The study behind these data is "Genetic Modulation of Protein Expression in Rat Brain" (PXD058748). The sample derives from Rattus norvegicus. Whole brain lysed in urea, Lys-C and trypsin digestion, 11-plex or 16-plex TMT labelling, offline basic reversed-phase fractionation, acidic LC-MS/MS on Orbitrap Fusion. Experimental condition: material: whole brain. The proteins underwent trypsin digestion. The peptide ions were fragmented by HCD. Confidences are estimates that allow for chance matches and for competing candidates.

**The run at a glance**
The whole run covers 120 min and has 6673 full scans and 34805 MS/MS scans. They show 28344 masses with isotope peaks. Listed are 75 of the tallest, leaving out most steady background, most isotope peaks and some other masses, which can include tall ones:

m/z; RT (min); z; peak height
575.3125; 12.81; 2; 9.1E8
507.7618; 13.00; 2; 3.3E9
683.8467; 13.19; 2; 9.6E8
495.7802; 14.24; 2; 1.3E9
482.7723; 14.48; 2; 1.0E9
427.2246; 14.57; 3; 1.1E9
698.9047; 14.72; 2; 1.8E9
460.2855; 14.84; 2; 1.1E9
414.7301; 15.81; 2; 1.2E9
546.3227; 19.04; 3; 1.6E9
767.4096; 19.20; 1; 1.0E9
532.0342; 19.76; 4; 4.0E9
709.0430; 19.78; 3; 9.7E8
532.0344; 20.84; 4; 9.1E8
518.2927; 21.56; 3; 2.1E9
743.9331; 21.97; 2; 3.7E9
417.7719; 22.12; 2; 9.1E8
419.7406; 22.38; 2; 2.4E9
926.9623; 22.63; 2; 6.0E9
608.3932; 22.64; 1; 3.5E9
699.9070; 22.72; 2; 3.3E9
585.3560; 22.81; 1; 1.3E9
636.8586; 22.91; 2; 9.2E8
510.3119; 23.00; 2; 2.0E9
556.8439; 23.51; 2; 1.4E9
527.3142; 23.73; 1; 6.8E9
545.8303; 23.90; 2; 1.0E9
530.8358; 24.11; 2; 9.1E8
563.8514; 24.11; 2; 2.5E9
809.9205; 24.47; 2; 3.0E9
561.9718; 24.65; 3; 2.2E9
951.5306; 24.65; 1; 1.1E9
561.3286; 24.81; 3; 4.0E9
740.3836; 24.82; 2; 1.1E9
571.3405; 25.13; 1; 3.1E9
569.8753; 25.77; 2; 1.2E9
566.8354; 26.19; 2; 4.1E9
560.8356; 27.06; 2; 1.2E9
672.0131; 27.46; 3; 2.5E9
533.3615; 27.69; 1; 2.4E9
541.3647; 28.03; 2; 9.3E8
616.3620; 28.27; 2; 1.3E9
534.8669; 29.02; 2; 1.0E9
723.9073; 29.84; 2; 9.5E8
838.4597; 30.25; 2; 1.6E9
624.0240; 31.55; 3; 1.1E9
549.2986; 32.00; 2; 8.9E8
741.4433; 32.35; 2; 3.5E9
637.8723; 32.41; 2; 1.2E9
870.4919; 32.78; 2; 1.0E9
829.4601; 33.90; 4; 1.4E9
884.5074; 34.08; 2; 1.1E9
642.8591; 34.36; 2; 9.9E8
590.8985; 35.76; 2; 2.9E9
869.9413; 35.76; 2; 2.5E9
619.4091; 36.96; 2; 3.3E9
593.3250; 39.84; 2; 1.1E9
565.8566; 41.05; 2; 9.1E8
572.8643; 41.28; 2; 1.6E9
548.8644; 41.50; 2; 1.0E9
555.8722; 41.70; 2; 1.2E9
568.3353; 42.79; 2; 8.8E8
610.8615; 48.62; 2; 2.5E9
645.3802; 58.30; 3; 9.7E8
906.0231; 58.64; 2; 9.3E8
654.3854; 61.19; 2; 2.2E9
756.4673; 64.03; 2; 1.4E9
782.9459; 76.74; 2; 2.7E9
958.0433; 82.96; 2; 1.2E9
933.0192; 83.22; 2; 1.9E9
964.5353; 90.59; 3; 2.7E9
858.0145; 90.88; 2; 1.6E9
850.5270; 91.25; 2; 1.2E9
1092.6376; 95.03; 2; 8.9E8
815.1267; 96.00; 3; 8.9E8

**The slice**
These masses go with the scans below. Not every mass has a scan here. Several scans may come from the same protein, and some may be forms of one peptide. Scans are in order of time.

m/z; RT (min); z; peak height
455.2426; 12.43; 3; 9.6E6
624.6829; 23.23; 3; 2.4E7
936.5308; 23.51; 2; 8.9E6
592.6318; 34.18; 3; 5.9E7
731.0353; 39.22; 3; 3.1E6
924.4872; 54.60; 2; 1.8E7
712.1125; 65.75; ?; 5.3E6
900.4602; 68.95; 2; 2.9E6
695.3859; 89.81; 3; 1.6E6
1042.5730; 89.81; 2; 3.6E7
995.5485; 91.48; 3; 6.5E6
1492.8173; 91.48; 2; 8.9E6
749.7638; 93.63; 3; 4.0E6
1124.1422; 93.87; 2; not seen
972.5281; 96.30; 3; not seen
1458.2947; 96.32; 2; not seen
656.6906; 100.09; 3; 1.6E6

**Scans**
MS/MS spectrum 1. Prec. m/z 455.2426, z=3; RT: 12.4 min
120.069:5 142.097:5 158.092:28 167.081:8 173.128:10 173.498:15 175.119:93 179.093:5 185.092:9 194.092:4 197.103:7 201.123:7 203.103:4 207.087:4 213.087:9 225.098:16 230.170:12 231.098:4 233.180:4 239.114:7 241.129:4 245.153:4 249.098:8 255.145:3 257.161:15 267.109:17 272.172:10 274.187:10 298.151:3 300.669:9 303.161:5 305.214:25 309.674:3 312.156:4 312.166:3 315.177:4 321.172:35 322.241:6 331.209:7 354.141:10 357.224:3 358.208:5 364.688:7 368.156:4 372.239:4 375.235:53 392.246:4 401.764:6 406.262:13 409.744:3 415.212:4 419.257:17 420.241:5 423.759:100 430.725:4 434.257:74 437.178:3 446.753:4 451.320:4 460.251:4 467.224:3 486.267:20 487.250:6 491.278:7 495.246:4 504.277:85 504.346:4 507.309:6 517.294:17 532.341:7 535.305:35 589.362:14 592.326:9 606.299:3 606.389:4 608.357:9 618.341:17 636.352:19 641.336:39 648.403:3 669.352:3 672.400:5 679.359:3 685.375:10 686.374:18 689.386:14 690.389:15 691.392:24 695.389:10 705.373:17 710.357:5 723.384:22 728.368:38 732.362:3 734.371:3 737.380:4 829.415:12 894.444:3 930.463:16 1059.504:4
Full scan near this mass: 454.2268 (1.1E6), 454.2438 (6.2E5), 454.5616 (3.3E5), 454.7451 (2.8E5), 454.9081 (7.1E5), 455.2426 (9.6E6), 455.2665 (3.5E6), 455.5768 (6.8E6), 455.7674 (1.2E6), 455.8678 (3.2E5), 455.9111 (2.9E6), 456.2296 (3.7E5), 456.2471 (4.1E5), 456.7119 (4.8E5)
Top candidate: (tmtpro)-ETTSHETVR
Estimated probability: 99%
From: Reticulon-3 (Rtn3, Q6RJR6)
Explained peaks:
- 158.092: y1-NH3
- 173.128: internal TV-CO
- 175.119: y1
- 185.092: internal TT-H2O
- 197.103: internal SH-CO
- 201.123: internal TV
- 203.103: internal TT
- 207.087: internal SH-H2O
- 213.087: internal ET-H2O
- 225.098: internal SH
- 231.098: internal ET
- 239.114: internal HE-CO
- 249.098: internal HE-H2O
- 257.161: y2-NH3
- 267.109: internal HE
- 274.187: y2
- 305.214: whole tag
- 312.166: y5-H2O++
- 321.172: y5++
- 354.141: internal SHE
- 357.224: y3-H2O
- 358.208: y3-NH3
- 364.688: y6++
- 368.156: internal HET
- 375.235: y3
- 406.262: a1
- 415.212: y7++
- 430.725: b5++
- 434.257: b1
- 467.224: internal HETV
- 486.267: y4-H2O
- 487.250: y4-NH3
- 495.246: b6++
- 504.277: y4
- 507.309: a2
- 517.294: b2-H2O
- 535.305: b2
- 608.357: a3
- 618.341: b3-H2O
- 636.352: b3
- 641.336: y5
- 695.389: a4
- 705.373: b4-H2O
- 710.357: y6-H2O
- 723.384: b4
- 728.368: y6
- 829.415: y7
- 930.463: y8

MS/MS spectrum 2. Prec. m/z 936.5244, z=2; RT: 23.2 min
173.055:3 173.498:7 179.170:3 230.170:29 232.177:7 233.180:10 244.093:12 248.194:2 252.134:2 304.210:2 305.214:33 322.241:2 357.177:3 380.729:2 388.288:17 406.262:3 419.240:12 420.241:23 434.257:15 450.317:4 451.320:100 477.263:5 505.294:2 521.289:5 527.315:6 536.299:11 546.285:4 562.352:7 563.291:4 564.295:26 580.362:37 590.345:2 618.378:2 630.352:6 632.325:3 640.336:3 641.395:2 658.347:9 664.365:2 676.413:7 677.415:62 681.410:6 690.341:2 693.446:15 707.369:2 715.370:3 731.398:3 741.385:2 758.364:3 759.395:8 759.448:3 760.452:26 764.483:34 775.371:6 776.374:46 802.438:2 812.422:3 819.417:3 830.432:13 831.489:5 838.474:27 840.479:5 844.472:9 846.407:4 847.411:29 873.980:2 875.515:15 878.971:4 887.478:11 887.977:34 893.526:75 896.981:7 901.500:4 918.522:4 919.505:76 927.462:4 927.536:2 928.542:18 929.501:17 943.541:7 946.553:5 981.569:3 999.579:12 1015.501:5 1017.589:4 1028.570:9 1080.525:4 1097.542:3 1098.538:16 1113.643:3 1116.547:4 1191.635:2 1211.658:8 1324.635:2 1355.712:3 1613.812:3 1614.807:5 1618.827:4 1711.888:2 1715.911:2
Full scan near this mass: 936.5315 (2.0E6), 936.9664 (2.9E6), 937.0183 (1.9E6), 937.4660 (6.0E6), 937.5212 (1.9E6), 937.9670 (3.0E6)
Top candidate: (tmtpro)-ESHTAVVYTEK(tmtpro)
Estimated probability: 99%
From: Host cell factor 1 (Hcfc1, D3ZN95)
Explained peaks:
- 305.214: whole tag
- 406.262: a1
- 434.257: b1
- 451.320: y1
- 521.289: b2
- 562.352: y2-H2O
- 580.362: y2
- 630.352: a3
- 640.336: b3-H2O
- 658.347: b3
- 681.410: y3
- 731.398: a4
- 741.385: b4-H2O
- 759.395: b4
- 802.438: a5
- 812.422: b5-H2O
- 830.432: b5
- 844.472: y4
- 901.500: a6
- 929.501: b6
- 943.541: y5
- 1028.570: b7
- 1113.643: y7
- 1191.635: b8

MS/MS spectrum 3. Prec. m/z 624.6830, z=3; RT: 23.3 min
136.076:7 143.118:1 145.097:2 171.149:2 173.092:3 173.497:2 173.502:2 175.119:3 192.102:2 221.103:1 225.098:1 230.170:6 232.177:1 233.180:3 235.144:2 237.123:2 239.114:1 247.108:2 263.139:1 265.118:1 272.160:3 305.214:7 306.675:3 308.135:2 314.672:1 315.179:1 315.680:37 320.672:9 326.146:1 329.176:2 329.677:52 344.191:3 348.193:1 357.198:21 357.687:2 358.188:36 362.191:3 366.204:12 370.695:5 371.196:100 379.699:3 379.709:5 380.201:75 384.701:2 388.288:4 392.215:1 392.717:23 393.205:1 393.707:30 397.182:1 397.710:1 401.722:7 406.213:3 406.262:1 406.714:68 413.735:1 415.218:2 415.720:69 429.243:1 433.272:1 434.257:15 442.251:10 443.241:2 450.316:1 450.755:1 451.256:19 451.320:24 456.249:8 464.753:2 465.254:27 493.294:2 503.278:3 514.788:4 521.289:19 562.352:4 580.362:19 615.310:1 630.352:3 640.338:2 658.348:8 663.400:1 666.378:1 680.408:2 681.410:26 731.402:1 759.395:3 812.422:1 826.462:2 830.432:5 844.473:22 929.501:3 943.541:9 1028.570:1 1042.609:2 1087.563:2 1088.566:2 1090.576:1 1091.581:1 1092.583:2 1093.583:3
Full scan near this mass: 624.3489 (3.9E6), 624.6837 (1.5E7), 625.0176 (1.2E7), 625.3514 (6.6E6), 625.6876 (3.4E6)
Same neutral mass as scan 2, at another charge and at about the same time. Shared peaks include that scan's b5, b6, b7, y1, y2, y3, y4 and y5.
Top candidate: (tmtpro)-ESHTAVVYTEK(tmtpro)
Estimated probability: 99%
From: Host cell factor 1 (Hcfc1, D3ZN95)
Explained peaks:
- 136.076: imm. Y
- 145.097: internal TA-CO
- 173.092: internal TA
- 221.103: internal HT-H2O
- 225.098: internal SH
- 235.144: internal VY-CO
- 237.123: internal YT-CO
- 239.114: internal HT
- 247.108: internal YT-H2O
- 263.139: internal VY
- 265.118: internal YT
- 272.160: internal TAV
- 305.214: whole tag
- 308.135: internal SHT-H2O
- 320.672: b3-H2O++
- 326.146: internal SHT
- 329.677: b3++
- 371.196: b4-H2O++
- 380.201: b4++
- 397.182: internal SHTA
- 406.262: a1
- 406.714: b5-H2O++
- 413.735: y4-H2O++
- 415.720: b5++
- 434.257: b1
- 451.256: y9+++
- 451.320: y1
- 456.249: b6-H2O++
- 465.254: b6++
- 493.294: a2
- 503.278: b2-H2O
- 514.788: b7++
- 521.289: b2
- 562.352: y2-H2O
- 580.362: y2
- 630.352: a3
- 640.338: b3-H2O
- 658.348: b3
- 663.400: y3-H2O
- 681.410: y3
- 731.402: a4
- 759.395: b4
- 812.422: b5-H2O
- 826.462: y4-H2O
- 830.432: b5
- 844.473: y4
- 929.501: b6
- 943.541: y5
- 1028.570: b7
- 1042.609: y6

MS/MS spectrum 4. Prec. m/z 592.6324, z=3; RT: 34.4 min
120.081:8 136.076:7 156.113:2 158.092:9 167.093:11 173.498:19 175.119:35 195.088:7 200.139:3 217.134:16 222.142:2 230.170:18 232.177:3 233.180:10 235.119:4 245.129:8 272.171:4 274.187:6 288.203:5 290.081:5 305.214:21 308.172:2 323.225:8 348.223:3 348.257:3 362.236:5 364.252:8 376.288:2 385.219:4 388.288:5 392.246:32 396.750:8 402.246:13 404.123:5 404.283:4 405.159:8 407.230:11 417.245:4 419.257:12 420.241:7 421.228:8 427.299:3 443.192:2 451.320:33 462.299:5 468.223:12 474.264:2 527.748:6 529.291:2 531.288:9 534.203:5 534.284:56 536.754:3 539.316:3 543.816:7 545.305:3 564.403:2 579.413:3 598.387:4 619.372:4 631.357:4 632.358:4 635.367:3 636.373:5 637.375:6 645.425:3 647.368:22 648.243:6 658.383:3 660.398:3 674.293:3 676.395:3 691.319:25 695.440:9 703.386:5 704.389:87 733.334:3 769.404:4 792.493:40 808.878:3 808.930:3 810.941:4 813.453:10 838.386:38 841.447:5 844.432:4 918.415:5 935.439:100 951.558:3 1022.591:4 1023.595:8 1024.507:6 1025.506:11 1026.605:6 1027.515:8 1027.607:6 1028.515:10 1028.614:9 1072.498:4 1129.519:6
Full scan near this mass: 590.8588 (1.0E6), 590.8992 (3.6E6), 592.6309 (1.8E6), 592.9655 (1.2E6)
Top candidate: (tmtpro)-NDLGHPFC(cam)ENLR
Estimated probability: 99%
From: Glycogen debranching enzyme (Agl, A6HVA9)
Explained peaks:
- 120.081: imm. F
- 158.092: y1-NH3
- 167.093: internal GH-CO
- 175.119: y1
- 195.088: internal GH
- 217.134: internal PF-CO
- 235.119: internal HP
- 245.129: internal PF
- 288.203: y2
- 290.081: internal C(cam)E
- 305.214: whole tag
- 308.172: internal LGH
- 385.219: y3-NH3
- 402.246: y3
- 404.123: internal C(cam)EN
- 405.159: internal PFC(cam)
- 419.257: b1
- 421.228: b5++
- 468.223: y7++
- 527.748: y8-H2O++
- 531.288: y4
- 534.203: internal PFC(cam)E
- 534.284: b2
- 536.754: y8++
- 619.372: a3
- 647.368: b3
- 648.243: internal PFC(cam)EN
- 674.293: y5-NH3
- 676.395: a4
- 691.319: y5
- 704.389: b4
- 813.453: a5
- 838.386: y6
- 841.447: b5
- 918.415: y7-NH3
- 935.439: y7
- 1072.498: y8
- 1129.519: y9

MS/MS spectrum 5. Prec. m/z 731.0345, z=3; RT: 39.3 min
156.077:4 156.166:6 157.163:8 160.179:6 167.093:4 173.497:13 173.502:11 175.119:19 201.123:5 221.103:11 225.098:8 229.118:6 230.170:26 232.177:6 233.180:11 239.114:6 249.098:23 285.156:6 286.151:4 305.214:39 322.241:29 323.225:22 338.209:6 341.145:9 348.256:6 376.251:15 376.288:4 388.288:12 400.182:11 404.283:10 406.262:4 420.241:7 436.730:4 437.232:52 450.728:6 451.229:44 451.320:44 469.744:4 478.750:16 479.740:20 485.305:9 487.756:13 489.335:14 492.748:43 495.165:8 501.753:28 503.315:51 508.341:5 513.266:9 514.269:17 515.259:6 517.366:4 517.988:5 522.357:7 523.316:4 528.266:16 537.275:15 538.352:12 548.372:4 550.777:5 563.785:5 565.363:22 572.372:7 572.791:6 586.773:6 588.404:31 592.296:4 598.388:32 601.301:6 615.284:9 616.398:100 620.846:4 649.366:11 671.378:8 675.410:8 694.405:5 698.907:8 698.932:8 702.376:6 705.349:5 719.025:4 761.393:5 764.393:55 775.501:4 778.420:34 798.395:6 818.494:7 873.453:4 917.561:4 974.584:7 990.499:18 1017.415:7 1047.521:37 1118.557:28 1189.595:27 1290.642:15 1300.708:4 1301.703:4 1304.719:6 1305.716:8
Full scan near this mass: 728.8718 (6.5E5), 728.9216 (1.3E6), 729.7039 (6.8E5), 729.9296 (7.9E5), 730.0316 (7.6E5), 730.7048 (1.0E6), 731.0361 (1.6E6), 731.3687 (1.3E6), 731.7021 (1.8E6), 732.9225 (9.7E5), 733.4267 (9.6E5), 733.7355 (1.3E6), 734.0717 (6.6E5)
Top candidate: (tmtpro)-ALC(cam)DHTAAGPDQLSFQR
Estimated probability: 99%
From: Farnesyl pyrophosphate synthase (Fdps, Q7TPK0)
Explained peaks:
- 175.119: y1
- 286.151: y2-NH3
- 305.214: whole tag
- 341.145: internal PDQ
- 348.256: a1
- 376.251: b1
- 451.229: b5++
- 489.335: b2
- 492.748: b6-H2O++
- 501.753: b6++
- 515.259: y9-H2O++
- 528.266: b7-H2O++
- 537.275: y4
- 550.777: y10-H2O++
- 563.785: b8-H2O++
- 572.791: b8++
- 592.296: b9-H2O++
- 601.301: b9++
- 649.366: b3
- 705.349: y13-H2O++
- 761.393: y6-NH3
- 764.393: b4
- 778.420: y6
- 990.499: y8
- 1047.521: y9
- 1118.557: y10
- 1189.595: y11
- 1290.642: y12

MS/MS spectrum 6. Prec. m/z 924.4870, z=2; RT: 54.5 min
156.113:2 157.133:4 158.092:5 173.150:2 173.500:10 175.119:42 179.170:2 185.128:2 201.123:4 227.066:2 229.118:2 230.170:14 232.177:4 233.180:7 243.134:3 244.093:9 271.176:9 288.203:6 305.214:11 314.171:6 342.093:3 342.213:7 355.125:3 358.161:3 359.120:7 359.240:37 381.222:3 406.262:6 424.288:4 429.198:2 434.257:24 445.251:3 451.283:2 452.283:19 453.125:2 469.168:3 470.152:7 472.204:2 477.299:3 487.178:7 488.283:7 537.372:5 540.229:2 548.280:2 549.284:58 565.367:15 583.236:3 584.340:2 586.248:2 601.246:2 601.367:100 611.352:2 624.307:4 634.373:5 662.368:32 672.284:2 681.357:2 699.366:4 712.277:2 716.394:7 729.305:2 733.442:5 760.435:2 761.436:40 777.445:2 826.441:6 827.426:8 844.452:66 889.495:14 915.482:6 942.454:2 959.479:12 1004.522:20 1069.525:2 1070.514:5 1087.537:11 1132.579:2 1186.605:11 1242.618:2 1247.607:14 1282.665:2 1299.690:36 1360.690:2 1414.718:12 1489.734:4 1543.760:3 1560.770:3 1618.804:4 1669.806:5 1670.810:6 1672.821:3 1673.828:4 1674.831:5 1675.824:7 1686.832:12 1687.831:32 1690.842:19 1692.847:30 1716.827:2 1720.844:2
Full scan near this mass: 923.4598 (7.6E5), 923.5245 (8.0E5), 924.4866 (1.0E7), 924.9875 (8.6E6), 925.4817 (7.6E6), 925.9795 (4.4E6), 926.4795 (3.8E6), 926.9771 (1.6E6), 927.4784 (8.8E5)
Top candidate: (tmtpro)-EDLVQDQDLEAIR
Estimated probability: 99%
From: Zyg-11 related, cell cycle regulator (Zer1, A0ABK0LLN4)
Explained peaks:
- 157.133: internal AI-CO
- 158.092: y1-NH3
- 175.119: y1
- 185.128: internal AI
- 201.123: internal DL-CO
- 229.118: internal DL
- 243.134: internal LE
- 244.093: internal QD
- 271.176: y2-NH3
- 288.203: y2
- 305.214: whole tag
- 314.171: internal LEA
- 342.213: y3-NH3
- 358.161: internal DLE
- 359.120: internal DQD
- 359.240: y3
- 406.262: a1
- 429.198: internal DLEA
- 434.257: b1
- 472.204: internal DQDL
- 487.178: internal QDQD
- 488.283: y4
- 549.284: b2
- 584.340: y5-NH3
- 601.367: y5
- 634.373: a3
- 662.368: b3
- 699.366: y6-NH3
- 716.394: y6
- 733.442: a4
- 761.436: b4
- 826.441: y7-H2O
- 827.426: y7-NH3
- 844.452: y7
- 889.495: b5
- 915.482: p-H2O++
- 942.454: y8-NH3
- 959.479: y8
- 1004.522: b6
- 1069.525: y9-H2O
- 1070.514: y9-NH3
- 1087.537: y9
- 1132.579: b7
- 1186.605: y10
- 1247.607: b8
- 1282.665: y11-NH3
- 1299.690: y11
- 1360.690: b9
- 1414.718: y12
- 1489.734: b10
- 1560.770: b11

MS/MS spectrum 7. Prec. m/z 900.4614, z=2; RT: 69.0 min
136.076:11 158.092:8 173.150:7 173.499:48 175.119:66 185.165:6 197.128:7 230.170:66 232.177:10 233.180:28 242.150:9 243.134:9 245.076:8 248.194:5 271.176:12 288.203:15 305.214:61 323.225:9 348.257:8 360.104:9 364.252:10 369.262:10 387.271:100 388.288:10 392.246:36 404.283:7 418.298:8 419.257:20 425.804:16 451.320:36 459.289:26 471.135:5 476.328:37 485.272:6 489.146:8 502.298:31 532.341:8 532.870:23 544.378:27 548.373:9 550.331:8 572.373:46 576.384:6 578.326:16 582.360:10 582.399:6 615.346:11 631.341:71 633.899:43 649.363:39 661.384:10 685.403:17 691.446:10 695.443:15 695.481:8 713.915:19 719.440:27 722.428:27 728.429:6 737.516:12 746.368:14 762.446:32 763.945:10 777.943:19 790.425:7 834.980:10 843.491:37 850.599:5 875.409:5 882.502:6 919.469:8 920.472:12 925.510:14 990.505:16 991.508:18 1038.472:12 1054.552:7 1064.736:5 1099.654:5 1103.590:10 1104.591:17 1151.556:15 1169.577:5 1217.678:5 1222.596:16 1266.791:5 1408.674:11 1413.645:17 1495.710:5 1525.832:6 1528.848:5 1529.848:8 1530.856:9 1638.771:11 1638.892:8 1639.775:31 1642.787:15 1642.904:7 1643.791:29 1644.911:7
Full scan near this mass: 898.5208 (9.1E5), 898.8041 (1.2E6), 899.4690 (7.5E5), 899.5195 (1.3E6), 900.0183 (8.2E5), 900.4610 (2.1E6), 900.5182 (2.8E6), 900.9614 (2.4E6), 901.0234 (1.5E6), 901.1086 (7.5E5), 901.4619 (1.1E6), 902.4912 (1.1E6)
Top candidate: (tmtpro)-SWALYEDEDVIR
Estimated probability: 99%
From: NCK interacting protein with SH3 domain (Nckipsd, D3ZWX4)
Explained peaks:
- 136.076: imm. Y
- 158.092: y1-NH3
- 175.119: y1
- 271.176: y2-NH3
- 288.203: y2
- 305.214: whole tag
- 360.104: internal DED
- 364.252: a1
- 369.262: y3-H2O
- 387.271: y3
- 392.246: b1
- 485.272: y4-NH3
- 489.146: internal EDED
- 502.298: y4
- 550.331: a2
- 578.326: b2
- 631.341: y5
- 649.363: b3
- 746.368: y6
- 762.446: b4
- 875.409: y7
- 925.510: b5
- 1038.472: y8
- 1054.552: b6
- 1151.556: y9
- 1169.577: b7
- 1222.596: y10
- 1408.674: y11
- 1413.645: b9

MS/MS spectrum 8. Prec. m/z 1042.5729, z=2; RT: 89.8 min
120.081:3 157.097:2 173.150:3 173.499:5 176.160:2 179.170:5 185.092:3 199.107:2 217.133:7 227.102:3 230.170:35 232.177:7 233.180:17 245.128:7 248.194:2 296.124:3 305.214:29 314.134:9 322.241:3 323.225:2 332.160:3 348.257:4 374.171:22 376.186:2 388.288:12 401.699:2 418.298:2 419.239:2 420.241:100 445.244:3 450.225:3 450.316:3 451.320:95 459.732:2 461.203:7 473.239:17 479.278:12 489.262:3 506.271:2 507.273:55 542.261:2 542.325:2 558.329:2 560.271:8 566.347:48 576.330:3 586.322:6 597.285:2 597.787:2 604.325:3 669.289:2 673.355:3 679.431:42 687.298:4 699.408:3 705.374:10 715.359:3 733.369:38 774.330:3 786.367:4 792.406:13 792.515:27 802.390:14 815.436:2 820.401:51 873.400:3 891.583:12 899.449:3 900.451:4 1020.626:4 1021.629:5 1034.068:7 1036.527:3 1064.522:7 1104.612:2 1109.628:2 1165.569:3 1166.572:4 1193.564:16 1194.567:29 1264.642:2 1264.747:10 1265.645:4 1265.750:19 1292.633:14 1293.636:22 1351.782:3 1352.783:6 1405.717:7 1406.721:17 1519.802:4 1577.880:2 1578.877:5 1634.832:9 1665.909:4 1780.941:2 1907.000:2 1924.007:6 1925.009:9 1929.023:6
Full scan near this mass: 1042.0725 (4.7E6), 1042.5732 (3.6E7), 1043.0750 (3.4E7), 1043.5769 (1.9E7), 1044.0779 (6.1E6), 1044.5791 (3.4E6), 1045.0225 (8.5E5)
Top candidate: (tmtpro)-DSPESPFEVIIDK(tmtpro)
Estimated probability: 99%
From: Reticulon-3 (Rtn3, Q6RJR6)
Explained peaks:
- 120.081: imm. F
- 157.097: internal SP-CO
- 185.092: internal SP
- 199.107: internal PE-CO
- 217.133: internal PF-CO
- 227.102: internal PE
- 245.128: internal PF
- 296.124: internal SPE-H2O
- 305.214: whole tag
- 314.134: internal SPE
- 332.160: internal SPF
- 374.171: internal PFE
- 376.186: internal FEV
- 420.241: b1
- 451.320: y1
- 461.203: internal ESPF
- 473.239: internal PFEV
- 479.278: a2
- 489.262: b2-H2O
- 507.273: b2
- 566.347: y2
- 576.330: a3
- 586.322: internal PFEVI
- 604.325: b3
- 679.431: y3
- 687.298: internal PESPFE
- 699.408: internal PFEVII
- 705.374: a4
- 715.359: b4-H2O
- 733.369: b4
- 792.406: a5
- 792.515: y4
- 802.390: b5-H2O
- 820.401: b5
- 891.583: y5
- 899.449: b6-H2O
- 1020.626: y6
- 1021.629: y6 13C
- 1034.068: p-NH3++
- 1036.527: a7
- 1064.522: b7
- 1165.569: a8
- 1166.572: a8 13C
- 1193.564: b8
- 1264.642: a9
- 1264.747: y8
- 1292.633: b9
- 1351.782: y9
- 1405.717: b10
- 1577.880: y11

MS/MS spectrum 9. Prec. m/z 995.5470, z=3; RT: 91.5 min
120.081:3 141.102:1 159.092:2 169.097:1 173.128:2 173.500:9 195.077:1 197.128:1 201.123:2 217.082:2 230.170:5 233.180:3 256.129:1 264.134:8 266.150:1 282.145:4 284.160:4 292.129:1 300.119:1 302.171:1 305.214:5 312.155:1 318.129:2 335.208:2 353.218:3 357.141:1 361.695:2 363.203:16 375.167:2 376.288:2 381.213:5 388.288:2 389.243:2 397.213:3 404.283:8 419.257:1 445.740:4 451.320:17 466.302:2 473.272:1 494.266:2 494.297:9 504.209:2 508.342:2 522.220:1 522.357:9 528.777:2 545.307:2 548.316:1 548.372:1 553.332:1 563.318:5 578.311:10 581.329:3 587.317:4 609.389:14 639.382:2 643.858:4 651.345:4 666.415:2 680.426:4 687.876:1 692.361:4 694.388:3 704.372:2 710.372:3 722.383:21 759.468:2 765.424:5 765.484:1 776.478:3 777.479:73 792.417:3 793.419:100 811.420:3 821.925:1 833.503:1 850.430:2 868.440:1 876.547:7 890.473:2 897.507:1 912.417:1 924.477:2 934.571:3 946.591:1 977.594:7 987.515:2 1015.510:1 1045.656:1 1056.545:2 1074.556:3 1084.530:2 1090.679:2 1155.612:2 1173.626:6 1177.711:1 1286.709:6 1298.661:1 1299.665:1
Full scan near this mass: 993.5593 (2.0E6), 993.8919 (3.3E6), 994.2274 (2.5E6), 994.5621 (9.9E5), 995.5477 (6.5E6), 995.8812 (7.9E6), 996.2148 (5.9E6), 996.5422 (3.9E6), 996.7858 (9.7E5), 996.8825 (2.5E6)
Top candidate: (tmtpro)-VC(cam)SAAPPSVLSETGFSLTVPASAK(tmtpro)
Estimated probability: 99%
From: Reticulon-3 (Rtn3, Q6RJR6)
Explained peaks:
- 120.081: imm. F
- 141.102: internal AP-CO
- 169.097: internal AP
- 173.128: internal LS-CO
- 197.128: internal VP
- 201.123: internal LS
- 217.082: internal SE
- 256.129: internal PAS
- 264.134: internal PPS-H2O
- 266.150: internal APP
- 282.145: internal PPS
- 284.160: internal PSV
- 292.129: internal GFS
- 300.119: internal SET-H2O
- 302.171: internal SLT
- 305.214: whole tag
- 318.129: internal SET
- 376.288: a1
- 381.213: internal PPSV
- 389.243: y5++
- 404.283: b1
- 451.320: y1
- 494.297: internal PPSVL
- 522.357: y2
- 581.329: internal PPSVLS
- 609.389: y3
- 651.345: b3
- 680.426: y4
- 694.388: a4
- 704.372: b4-H2O
- 722.383: b4
- 759.468: y5-H2O
- 765.424: a5
- 777.479: y5
- 793.419: b5
- 876.547: y6
- 890.473: b6
- 897.507: y15-H2O++
- 977.594: y7
- 1056.545: b8-H2O
- 1074.556: b8
- 1090.679: y8
- 1155.612: b9-H2O
- 1173.626: b9
- 1177.711: y9
- 1286.709: b10
Likely also present: (tmtpro)-NITLSLVANPSHLEAADPVVMGK(tmtpro) [z=3] - y2 508.342, y3 639.382, b5 833.503, y6 934.571, b6 946.591, b7 1045.656

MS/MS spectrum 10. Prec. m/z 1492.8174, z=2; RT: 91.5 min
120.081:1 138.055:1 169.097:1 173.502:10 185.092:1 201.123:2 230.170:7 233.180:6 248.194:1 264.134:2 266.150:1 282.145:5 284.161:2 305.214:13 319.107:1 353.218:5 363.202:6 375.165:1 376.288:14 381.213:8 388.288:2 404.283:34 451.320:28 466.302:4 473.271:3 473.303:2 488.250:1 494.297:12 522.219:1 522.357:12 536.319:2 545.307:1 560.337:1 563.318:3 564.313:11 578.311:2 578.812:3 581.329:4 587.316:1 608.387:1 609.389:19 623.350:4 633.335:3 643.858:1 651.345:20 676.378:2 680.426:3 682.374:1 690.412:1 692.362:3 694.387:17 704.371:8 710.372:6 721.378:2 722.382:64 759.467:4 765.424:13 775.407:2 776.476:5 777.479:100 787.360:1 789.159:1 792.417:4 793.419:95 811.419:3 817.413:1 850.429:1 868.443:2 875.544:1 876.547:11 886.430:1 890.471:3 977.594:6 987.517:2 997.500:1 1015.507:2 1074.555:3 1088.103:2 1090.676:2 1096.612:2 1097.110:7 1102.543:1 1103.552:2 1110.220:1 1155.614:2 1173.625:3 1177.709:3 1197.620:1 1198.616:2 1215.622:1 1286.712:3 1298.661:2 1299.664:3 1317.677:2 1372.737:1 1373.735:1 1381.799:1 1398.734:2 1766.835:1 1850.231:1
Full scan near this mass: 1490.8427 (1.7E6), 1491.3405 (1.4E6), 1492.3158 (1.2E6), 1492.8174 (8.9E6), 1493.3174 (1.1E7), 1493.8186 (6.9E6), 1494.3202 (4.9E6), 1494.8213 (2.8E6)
The same neutral mass as scan 9, at another charge and at about the same time. Recurring here: scan 9's y2, y3, y4, y5, y6, y7, y8 and y9.
Top candidate: (tmtpro)-VC(cam)SAAPPSVLSETGFSLTVPASAK(tmtpro)
Estimated probability: 99%
From: Reticulon-3 (Rtn3, Q6RJR6)
Explained peaks:
- 120.081: imm. F
- 169.097: internal AP
- 185.092: internal PS
- 201.123: internal LS
- 264.134: internal PPS-H2O
- 266.150: internal APP
- 282.145: internal PPS
- 284.161: internal PSV
- 305.214: whole tag
- 319.107: internal C(cam)SA
- 376.288: a1
- 381.213: internal PPSV
- 404.283: b1
- 451.320: y1
- 494.297: internal PPSVL
- 522.357: y2
- 536.319: a2
- 564.313: b2
- 581.329: internal PPSVLS
- 609.389: y3
- 623.350: a3
- 633.335: b3-H2O
- 651.345: b3
- 680.426: y4
- 694.387: a4
- 704.371: b4-H2O
- 722.382: b4
- 759.467: y5-H2O
- 765.424: a5
- 775.407: b5-H2O
- 777.479: y5
- 793.419: b5
- 876.547: y6
- 890.471: b6
- 977.594: y7
- 987.517: b7
- 1074.555: b8
- 1088.103: y19-NH3++
- 1090.676: y8
- 1096.612: y19++
- 1155.614: b9-H2O
- 1173.625: b9
- 1177.709: y9
- 1286.712: b10
- 1373.735: b11
- 1381.799: y11

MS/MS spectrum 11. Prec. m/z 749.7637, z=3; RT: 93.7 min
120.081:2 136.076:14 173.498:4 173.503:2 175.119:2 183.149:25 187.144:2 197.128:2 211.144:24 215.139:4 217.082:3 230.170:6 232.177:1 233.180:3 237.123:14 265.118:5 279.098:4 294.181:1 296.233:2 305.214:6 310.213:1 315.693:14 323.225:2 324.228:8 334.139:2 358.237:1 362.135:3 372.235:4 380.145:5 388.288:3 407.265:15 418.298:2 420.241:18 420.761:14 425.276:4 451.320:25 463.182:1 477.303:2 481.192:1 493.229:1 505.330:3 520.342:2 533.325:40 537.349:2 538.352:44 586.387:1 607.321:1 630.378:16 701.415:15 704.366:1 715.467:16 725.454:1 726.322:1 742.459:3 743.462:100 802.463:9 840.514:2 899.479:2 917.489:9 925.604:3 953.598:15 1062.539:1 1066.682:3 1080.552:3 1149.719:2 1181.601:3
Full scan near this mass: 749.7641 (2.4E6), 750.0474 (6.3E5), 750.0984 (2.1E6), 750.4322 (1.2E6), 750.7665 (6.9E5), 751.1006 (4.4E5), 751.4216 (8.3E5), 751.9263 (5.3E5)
Top candidate: (tmtpro)-DLPIPIITYDTYSK(tmtpro)
Estimated probability: 99%
From: Chimaerin (Chn2, A6K0U4)
Explained peaks:
- 136.076: imm. Y
- 183.149: internal LP-CO
- 187.144: internal IT-CO
- 197.128: internal IT-H2O
- 211.144: internal LP
- 215.139: internal IT
- 217.082: internal DT
- 237.123: internal TY-CO
- 265.118: internal TY
- 279.098: internal YD
- 305.214: whole tag
- 324.228: internal LPI
- 362.135: internal TYD-H2O
- 380.145: internal TYD
- 420.241: b1
- 425.276: internal PIIT
- 451.320: y1
- 481.192: internal TYDT
- 493.229: internal ITYD
- 505.330: a2
- 520.342: y2-H2O
- 533.325: b2
- 538.352: y2
- 630.378: b3
- 701.415: y3
- 715.467: a4
- 725.454: b4-H2O
- 743.462: b4
- 802.463: y4
- 840.514: b5
- 899.479: y5-H2O
- 917.489: y5
- 925.604: a6
- 953.598: b6
- 1062.539: y6-H2O
- 1066.682: b7
- 1080.552: y6
- 1149.719: b8-H2O
- 1181.601: y7

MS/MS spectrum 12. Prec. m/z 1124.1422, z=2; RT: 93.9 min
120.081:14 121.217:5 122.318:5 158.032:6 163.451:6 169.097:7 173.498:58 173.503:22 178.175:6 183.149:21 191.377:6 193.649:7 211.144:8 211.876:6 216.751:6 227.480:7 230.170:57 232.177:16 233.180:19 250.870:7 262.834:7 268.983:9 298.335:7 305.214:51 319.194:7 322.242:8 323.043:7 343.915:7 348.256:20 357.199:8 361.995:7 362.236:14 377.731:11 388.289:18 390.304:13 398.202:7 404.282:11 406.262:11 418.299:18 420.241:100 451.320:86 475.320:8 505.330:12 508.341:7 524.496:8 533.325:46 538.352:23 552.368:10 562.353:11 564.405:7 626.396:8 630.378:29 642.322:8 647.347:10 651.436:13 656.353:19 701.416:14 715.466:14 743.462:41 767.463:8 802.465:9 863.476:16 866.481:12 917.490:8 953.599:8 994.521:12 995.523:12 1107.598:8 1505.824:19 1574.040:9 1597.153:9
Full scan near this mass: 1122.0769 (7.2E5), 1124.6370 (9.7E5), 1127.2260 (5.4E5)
Same neutral mass as scan 11, at another charge and at about the same time. The peaks in common include that scan's b3, b4, b6, y1, y2, y3, y4 and y5.
Top candidate: (tmtpro)-DLPIPIITYDTYSK(tmtpro)
Estimated probability: 99%
From: Chimaerin (Chn2, A6K0U4)
Explained peaks:
- 305.214: whole tag
- 420.241: b1
- 451.320: y1
- 505.330: a2
- 533.325: b2
- 538.352: y2
- 630.378: b3
- 701.416: y3
- 715.466: a4
- 743.462: b4
- 802.465: y4
- 917.490: y5
- 953.599: b6

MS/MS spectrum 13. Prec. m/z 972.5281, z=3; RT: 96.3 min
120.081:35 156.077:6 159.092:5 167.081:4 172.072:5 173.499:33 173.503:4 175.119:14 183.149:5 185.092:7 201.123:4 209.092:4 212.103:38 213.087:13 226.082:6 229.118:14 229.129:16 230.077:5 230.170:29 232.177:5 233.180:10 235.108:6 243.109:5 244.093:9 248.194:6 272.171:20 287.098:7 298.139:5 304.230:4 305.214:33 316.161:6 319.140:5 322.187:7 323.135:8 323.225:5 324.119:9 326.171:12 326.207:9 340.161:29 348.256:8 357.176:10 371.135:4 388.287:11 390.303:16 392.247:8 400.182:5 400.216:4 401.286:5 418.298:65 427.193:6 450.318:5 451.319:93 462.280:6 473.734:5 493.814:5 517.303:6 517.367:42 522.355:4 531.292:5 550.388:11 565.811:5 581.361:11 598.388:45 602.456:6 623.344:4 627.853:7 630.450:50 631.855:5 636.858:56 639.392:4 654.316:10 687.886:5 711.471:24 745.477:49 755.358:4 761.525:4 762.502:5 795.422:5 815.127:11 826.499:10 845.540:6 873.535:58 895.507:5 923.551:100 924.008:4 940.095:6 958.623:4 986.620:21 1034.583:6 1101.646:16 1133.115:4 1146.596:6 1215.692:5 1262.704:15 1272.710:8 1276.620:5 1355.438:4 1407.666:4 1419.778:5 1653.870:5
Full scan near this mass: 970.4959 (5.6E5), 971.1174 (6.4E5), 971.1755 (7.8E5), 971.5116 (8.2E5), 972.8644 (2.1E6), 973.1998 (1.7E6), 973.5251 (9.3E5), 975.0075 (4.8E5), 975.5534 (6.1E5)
Top candidate: (tmtpro)-LVIDQIDNGFFSPNQPDLFK(tmtpro)
Estimated probability: 99%
From: Glycogen phosphorylase, liver form (Pygl, P09811)
Explained peaks:
- 120.081: imm. F
- 167.081: internal SP-H2O
- 172.072: internal NG
- 185.092: internal SP
- 201.123: internal ID-CO
- 212.103: internal PN
- 213.087: internal PD
- 229.118: internal ID
- 230.077: internal DN
- 235.108: internal FS
- 243.109: internal NQ
- 244.093: internal DQ
- 287.098: internal DNG
- 305.214: whole tag
- 319.140: internal NGF
- 326.171: internal PDL
- 340.161: internal PNQ
- 357.176: internal IDQ
- 390.303: a1
- 400.182: internal IDNG
- 418.298: b1
- 427.193: internal SPNQ
- 451.319: y1
- 462.280: y5++
- 517.303: y6-H2O++
- 517.367: b2
- 581.361: y2-NH3
- 598.388: y2
- 602.456: a3
- 623.344: y8-NH3++
- 630.450: b3
- 631.855: y8++
- 711.471: y3
- 745.477: b4
- 826.499: y4
- 845.540: a5
- 873.535: b5
- 923.551: y5
- 958.623: a6
- 986.620: b6
- 1034.583: y6-NH3
- 1101.646: b7
- 1215.692: b8
- 1262.704: y8
- 1272.710: b9
- 1419.778: b10
- 1653.870: b12

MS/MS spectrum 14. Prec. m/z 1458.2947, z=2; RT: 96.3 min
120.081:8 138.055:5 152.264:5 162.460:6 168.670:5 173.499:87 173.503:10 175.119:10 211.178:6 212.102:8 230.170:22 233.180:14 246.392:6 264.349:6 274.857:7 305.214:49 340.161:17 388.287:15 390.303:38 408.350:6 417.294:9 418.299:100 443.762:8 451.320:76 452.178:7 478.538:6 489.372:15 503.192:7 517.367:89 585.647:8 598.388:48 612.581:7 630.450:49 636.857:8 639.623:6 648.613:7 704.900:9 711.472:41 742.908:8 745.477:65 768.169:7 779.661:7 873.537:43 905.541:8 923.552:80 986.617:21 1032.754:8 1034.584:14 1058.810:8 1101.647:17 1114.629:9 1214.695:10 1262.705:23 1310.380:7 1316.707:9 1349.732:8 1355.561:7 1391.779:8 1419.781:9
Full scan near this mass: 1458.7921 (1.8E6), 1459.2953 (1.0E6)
Same neutral mass as scan 13, in a different charge state and at about the same time. Shared peaks include scan 13's b6, b7, b10, y1, y2, y3, y5 and y8.
Top candidate: (tmtpro)-LVIDQIDNGFFSPNQPDLFK(tmtpro)
Estimated probability: 99%
From: Glycogen phosphorylase, liver form (Pygl, P09811)
Explained peaks:
- 120.081: imm. F
- 212.102: internal PN
- 305.214: whole tag
- 340.161: internal PNQ
- 390.303: a1
- 418.299: b1
- 451.320: y1
- 489.372: a2
- 517.367: b2
- 598.388: y2
- 630.450: b3
- 711.472: y3
- 745.477: b4
- 873.537: b5
- 905.541: y5-H2O
- 923.552: y5
- 986.617: b6
- 1034.584: y6-NH3
- 1101.647: b7
- 1262.705: y8
- 1349.732: y9
- 1391.779: a10
- 1419.781: b10

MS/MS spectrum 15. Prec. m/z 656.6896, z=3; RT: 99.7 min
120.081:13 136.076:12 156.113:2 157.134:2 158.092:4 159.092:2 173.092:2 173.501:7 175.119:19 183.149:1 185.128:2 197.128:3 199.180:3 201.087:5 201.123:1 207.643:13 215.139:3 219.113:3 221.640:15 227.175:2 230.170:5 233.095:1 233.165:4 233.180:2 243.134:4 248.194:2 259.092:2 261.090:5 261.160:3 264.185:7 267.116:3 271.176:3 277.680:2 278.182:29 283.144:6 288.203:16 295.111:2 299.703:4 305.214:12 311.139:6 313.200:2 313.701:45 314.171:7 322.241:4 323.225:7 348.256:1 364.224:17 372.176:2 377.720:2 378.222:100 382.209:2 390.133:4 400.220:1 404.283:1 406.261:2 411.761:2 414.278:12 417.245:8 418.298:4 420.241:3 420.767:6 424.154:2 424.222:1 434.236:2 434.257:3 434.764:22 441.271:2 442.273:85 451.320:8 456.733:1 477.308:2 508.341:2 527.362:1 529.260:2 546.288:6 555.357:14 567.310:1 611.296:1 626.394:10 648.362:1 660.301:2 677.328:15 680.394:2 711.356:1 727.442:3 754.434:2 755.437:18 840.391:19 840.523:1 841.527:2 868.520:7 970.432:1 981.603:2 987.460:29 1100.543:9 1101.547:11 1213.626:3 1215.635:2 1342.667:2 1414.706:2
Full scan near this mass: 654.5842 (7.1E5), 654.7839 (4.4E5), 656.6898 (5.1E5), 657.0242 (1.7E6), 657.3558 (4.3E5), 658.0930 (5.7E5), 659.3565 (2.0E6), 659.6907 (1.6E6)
Top candidate: (tmtpro)-HIAELIFYMEELR
Estimated probability: 99%
From: Nck-associated protein 1 (Nckap1, P55161)
Explained peaks:
- 120.081: imm. F
- 136.076: imm. Y
- 157.134: internal IA-CO
- 158.092: y1-NH3
- 173.092: internal AE-CO
- 175.119: y1
- 185.128: internal IA
- 199.180: internal LI-CO
- 201.087: internal AE
- 215.139: internal EL-CO
- 221.640: b1++
- 227.175: internal LI
- 233.095: internal ME-CO
- 233.165: internal IF-CO
- 243.134: internal EL
- 259.092: internal EE
- 261.090: internal ME
- 261.160: internal IF
- 267.116: internal YM-CO
- 271.176: y2-NH3
- 278.182: b2++
- 283.144: internal FY-CO
- 288.203: y2
- 295.111: internal YM
- 305.214: whole tag
- 311.139: internal FY
- 313.701: b3++
- 314.171: internal IAE
- 372.176: internal EEL
- 378.222: b4++
- 390.133: internal MEE
- 400.220: y3-NH3
- 414.278: a1
- 417.245: y3
- 424.154: internal YME
- 424.222: internal IFY
- 434.764: b5++
- 442.273: b1
- 527.362: a2
- 529.260: y4-NH3
- 546.288: y4
- 555.357: b2
- 626.394: b3
- 660.301: y5-NH3
- 677.328: y5
- 727.442: a4
- 755.437: b4
- 840.391: y6
- 840.523: a5
- 868.520: b5
- 970.432: y7-NH3
- 981.603: b6
- 987.460: y7
- 1100.543: y8
- 1101.547: y8 13C
- 1213.626: y9
- 1342.667: y10

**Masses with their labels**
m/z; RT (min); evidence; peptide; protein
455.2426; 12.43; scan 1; (tmtpro)-ETTSHETVR; Rtn3
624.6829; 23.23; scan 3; (tmtpro)-ESHTAVVYTEK(tmtpro); Hcfc1
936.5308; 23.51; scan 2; (tmtpro)-ESHTAVVYTEK(tmtpro); Hcfc1
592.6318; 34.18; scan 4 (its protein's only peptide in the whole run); (tmtpro)-NDLGHPFC(cam)ENLR; Agl (rests on one peptide)
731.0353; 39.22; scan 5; (tmtpro)-ALC(cam)DHTAAGPDQLSFQR; Fdps
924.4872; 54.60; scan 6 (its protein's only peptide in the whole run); (tmtpro)-EDLVQDQDLEAIR; Zer1 (rests on one peptide)
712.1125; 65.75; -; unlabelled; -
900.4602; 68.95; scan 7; (tmtpro)-SWALYEDEDVIR; Nckipsd
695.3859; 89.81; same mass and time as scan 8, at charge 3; (tmtpro)-DSPESPFEVIIDK(tmtpro); Rtn3
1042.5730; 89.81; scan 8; (tmtpro)-DSPESPFEVIIDK(tmtpro); Rtn3
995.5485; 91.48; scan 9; (tmtpro)-VC(cam)SAAPPSVLSETGFSLTVPASAK(tmtpro); Rtn3
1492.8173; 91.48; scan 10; (tmtpro)-VC(cam)SAAPPSVLSETGFSLTVPASAK(tmtpro); Rtn3
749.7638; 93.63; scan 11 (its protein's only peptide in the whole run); (tmtpro)-DLPIPIITYDTYSK(tmtpro); Chn2 (rests on one peptide)
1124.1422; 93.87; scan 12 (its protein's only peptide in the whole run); (tmtpro)-DLPIPIITYDTYSK(tmtpro); Chn2 (rests on one peptide)
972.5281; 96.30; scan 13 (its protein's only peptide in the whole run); (tmtpro)-LVIDQIDNGFFSPNQPDLFK(tmtpro); Pygl (rests on one peptide)
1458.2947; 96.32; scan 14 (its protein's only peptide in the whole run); (tmtpro)-LVIDQIDNGFFSPNQPDLFK(tmtpro); Pygl (rests on one peptide)
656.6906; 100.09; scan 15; (tmtpro)-HIAELIFYMEELR; Nckap1

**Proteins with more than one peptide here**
- Scans 1, 8, 9 and 10: 3 peptides of Reticulon-3 (Rtn3, Q6RJR6). These scans cover residues 208-220, 479-487 and 537-560 of its 940 residues.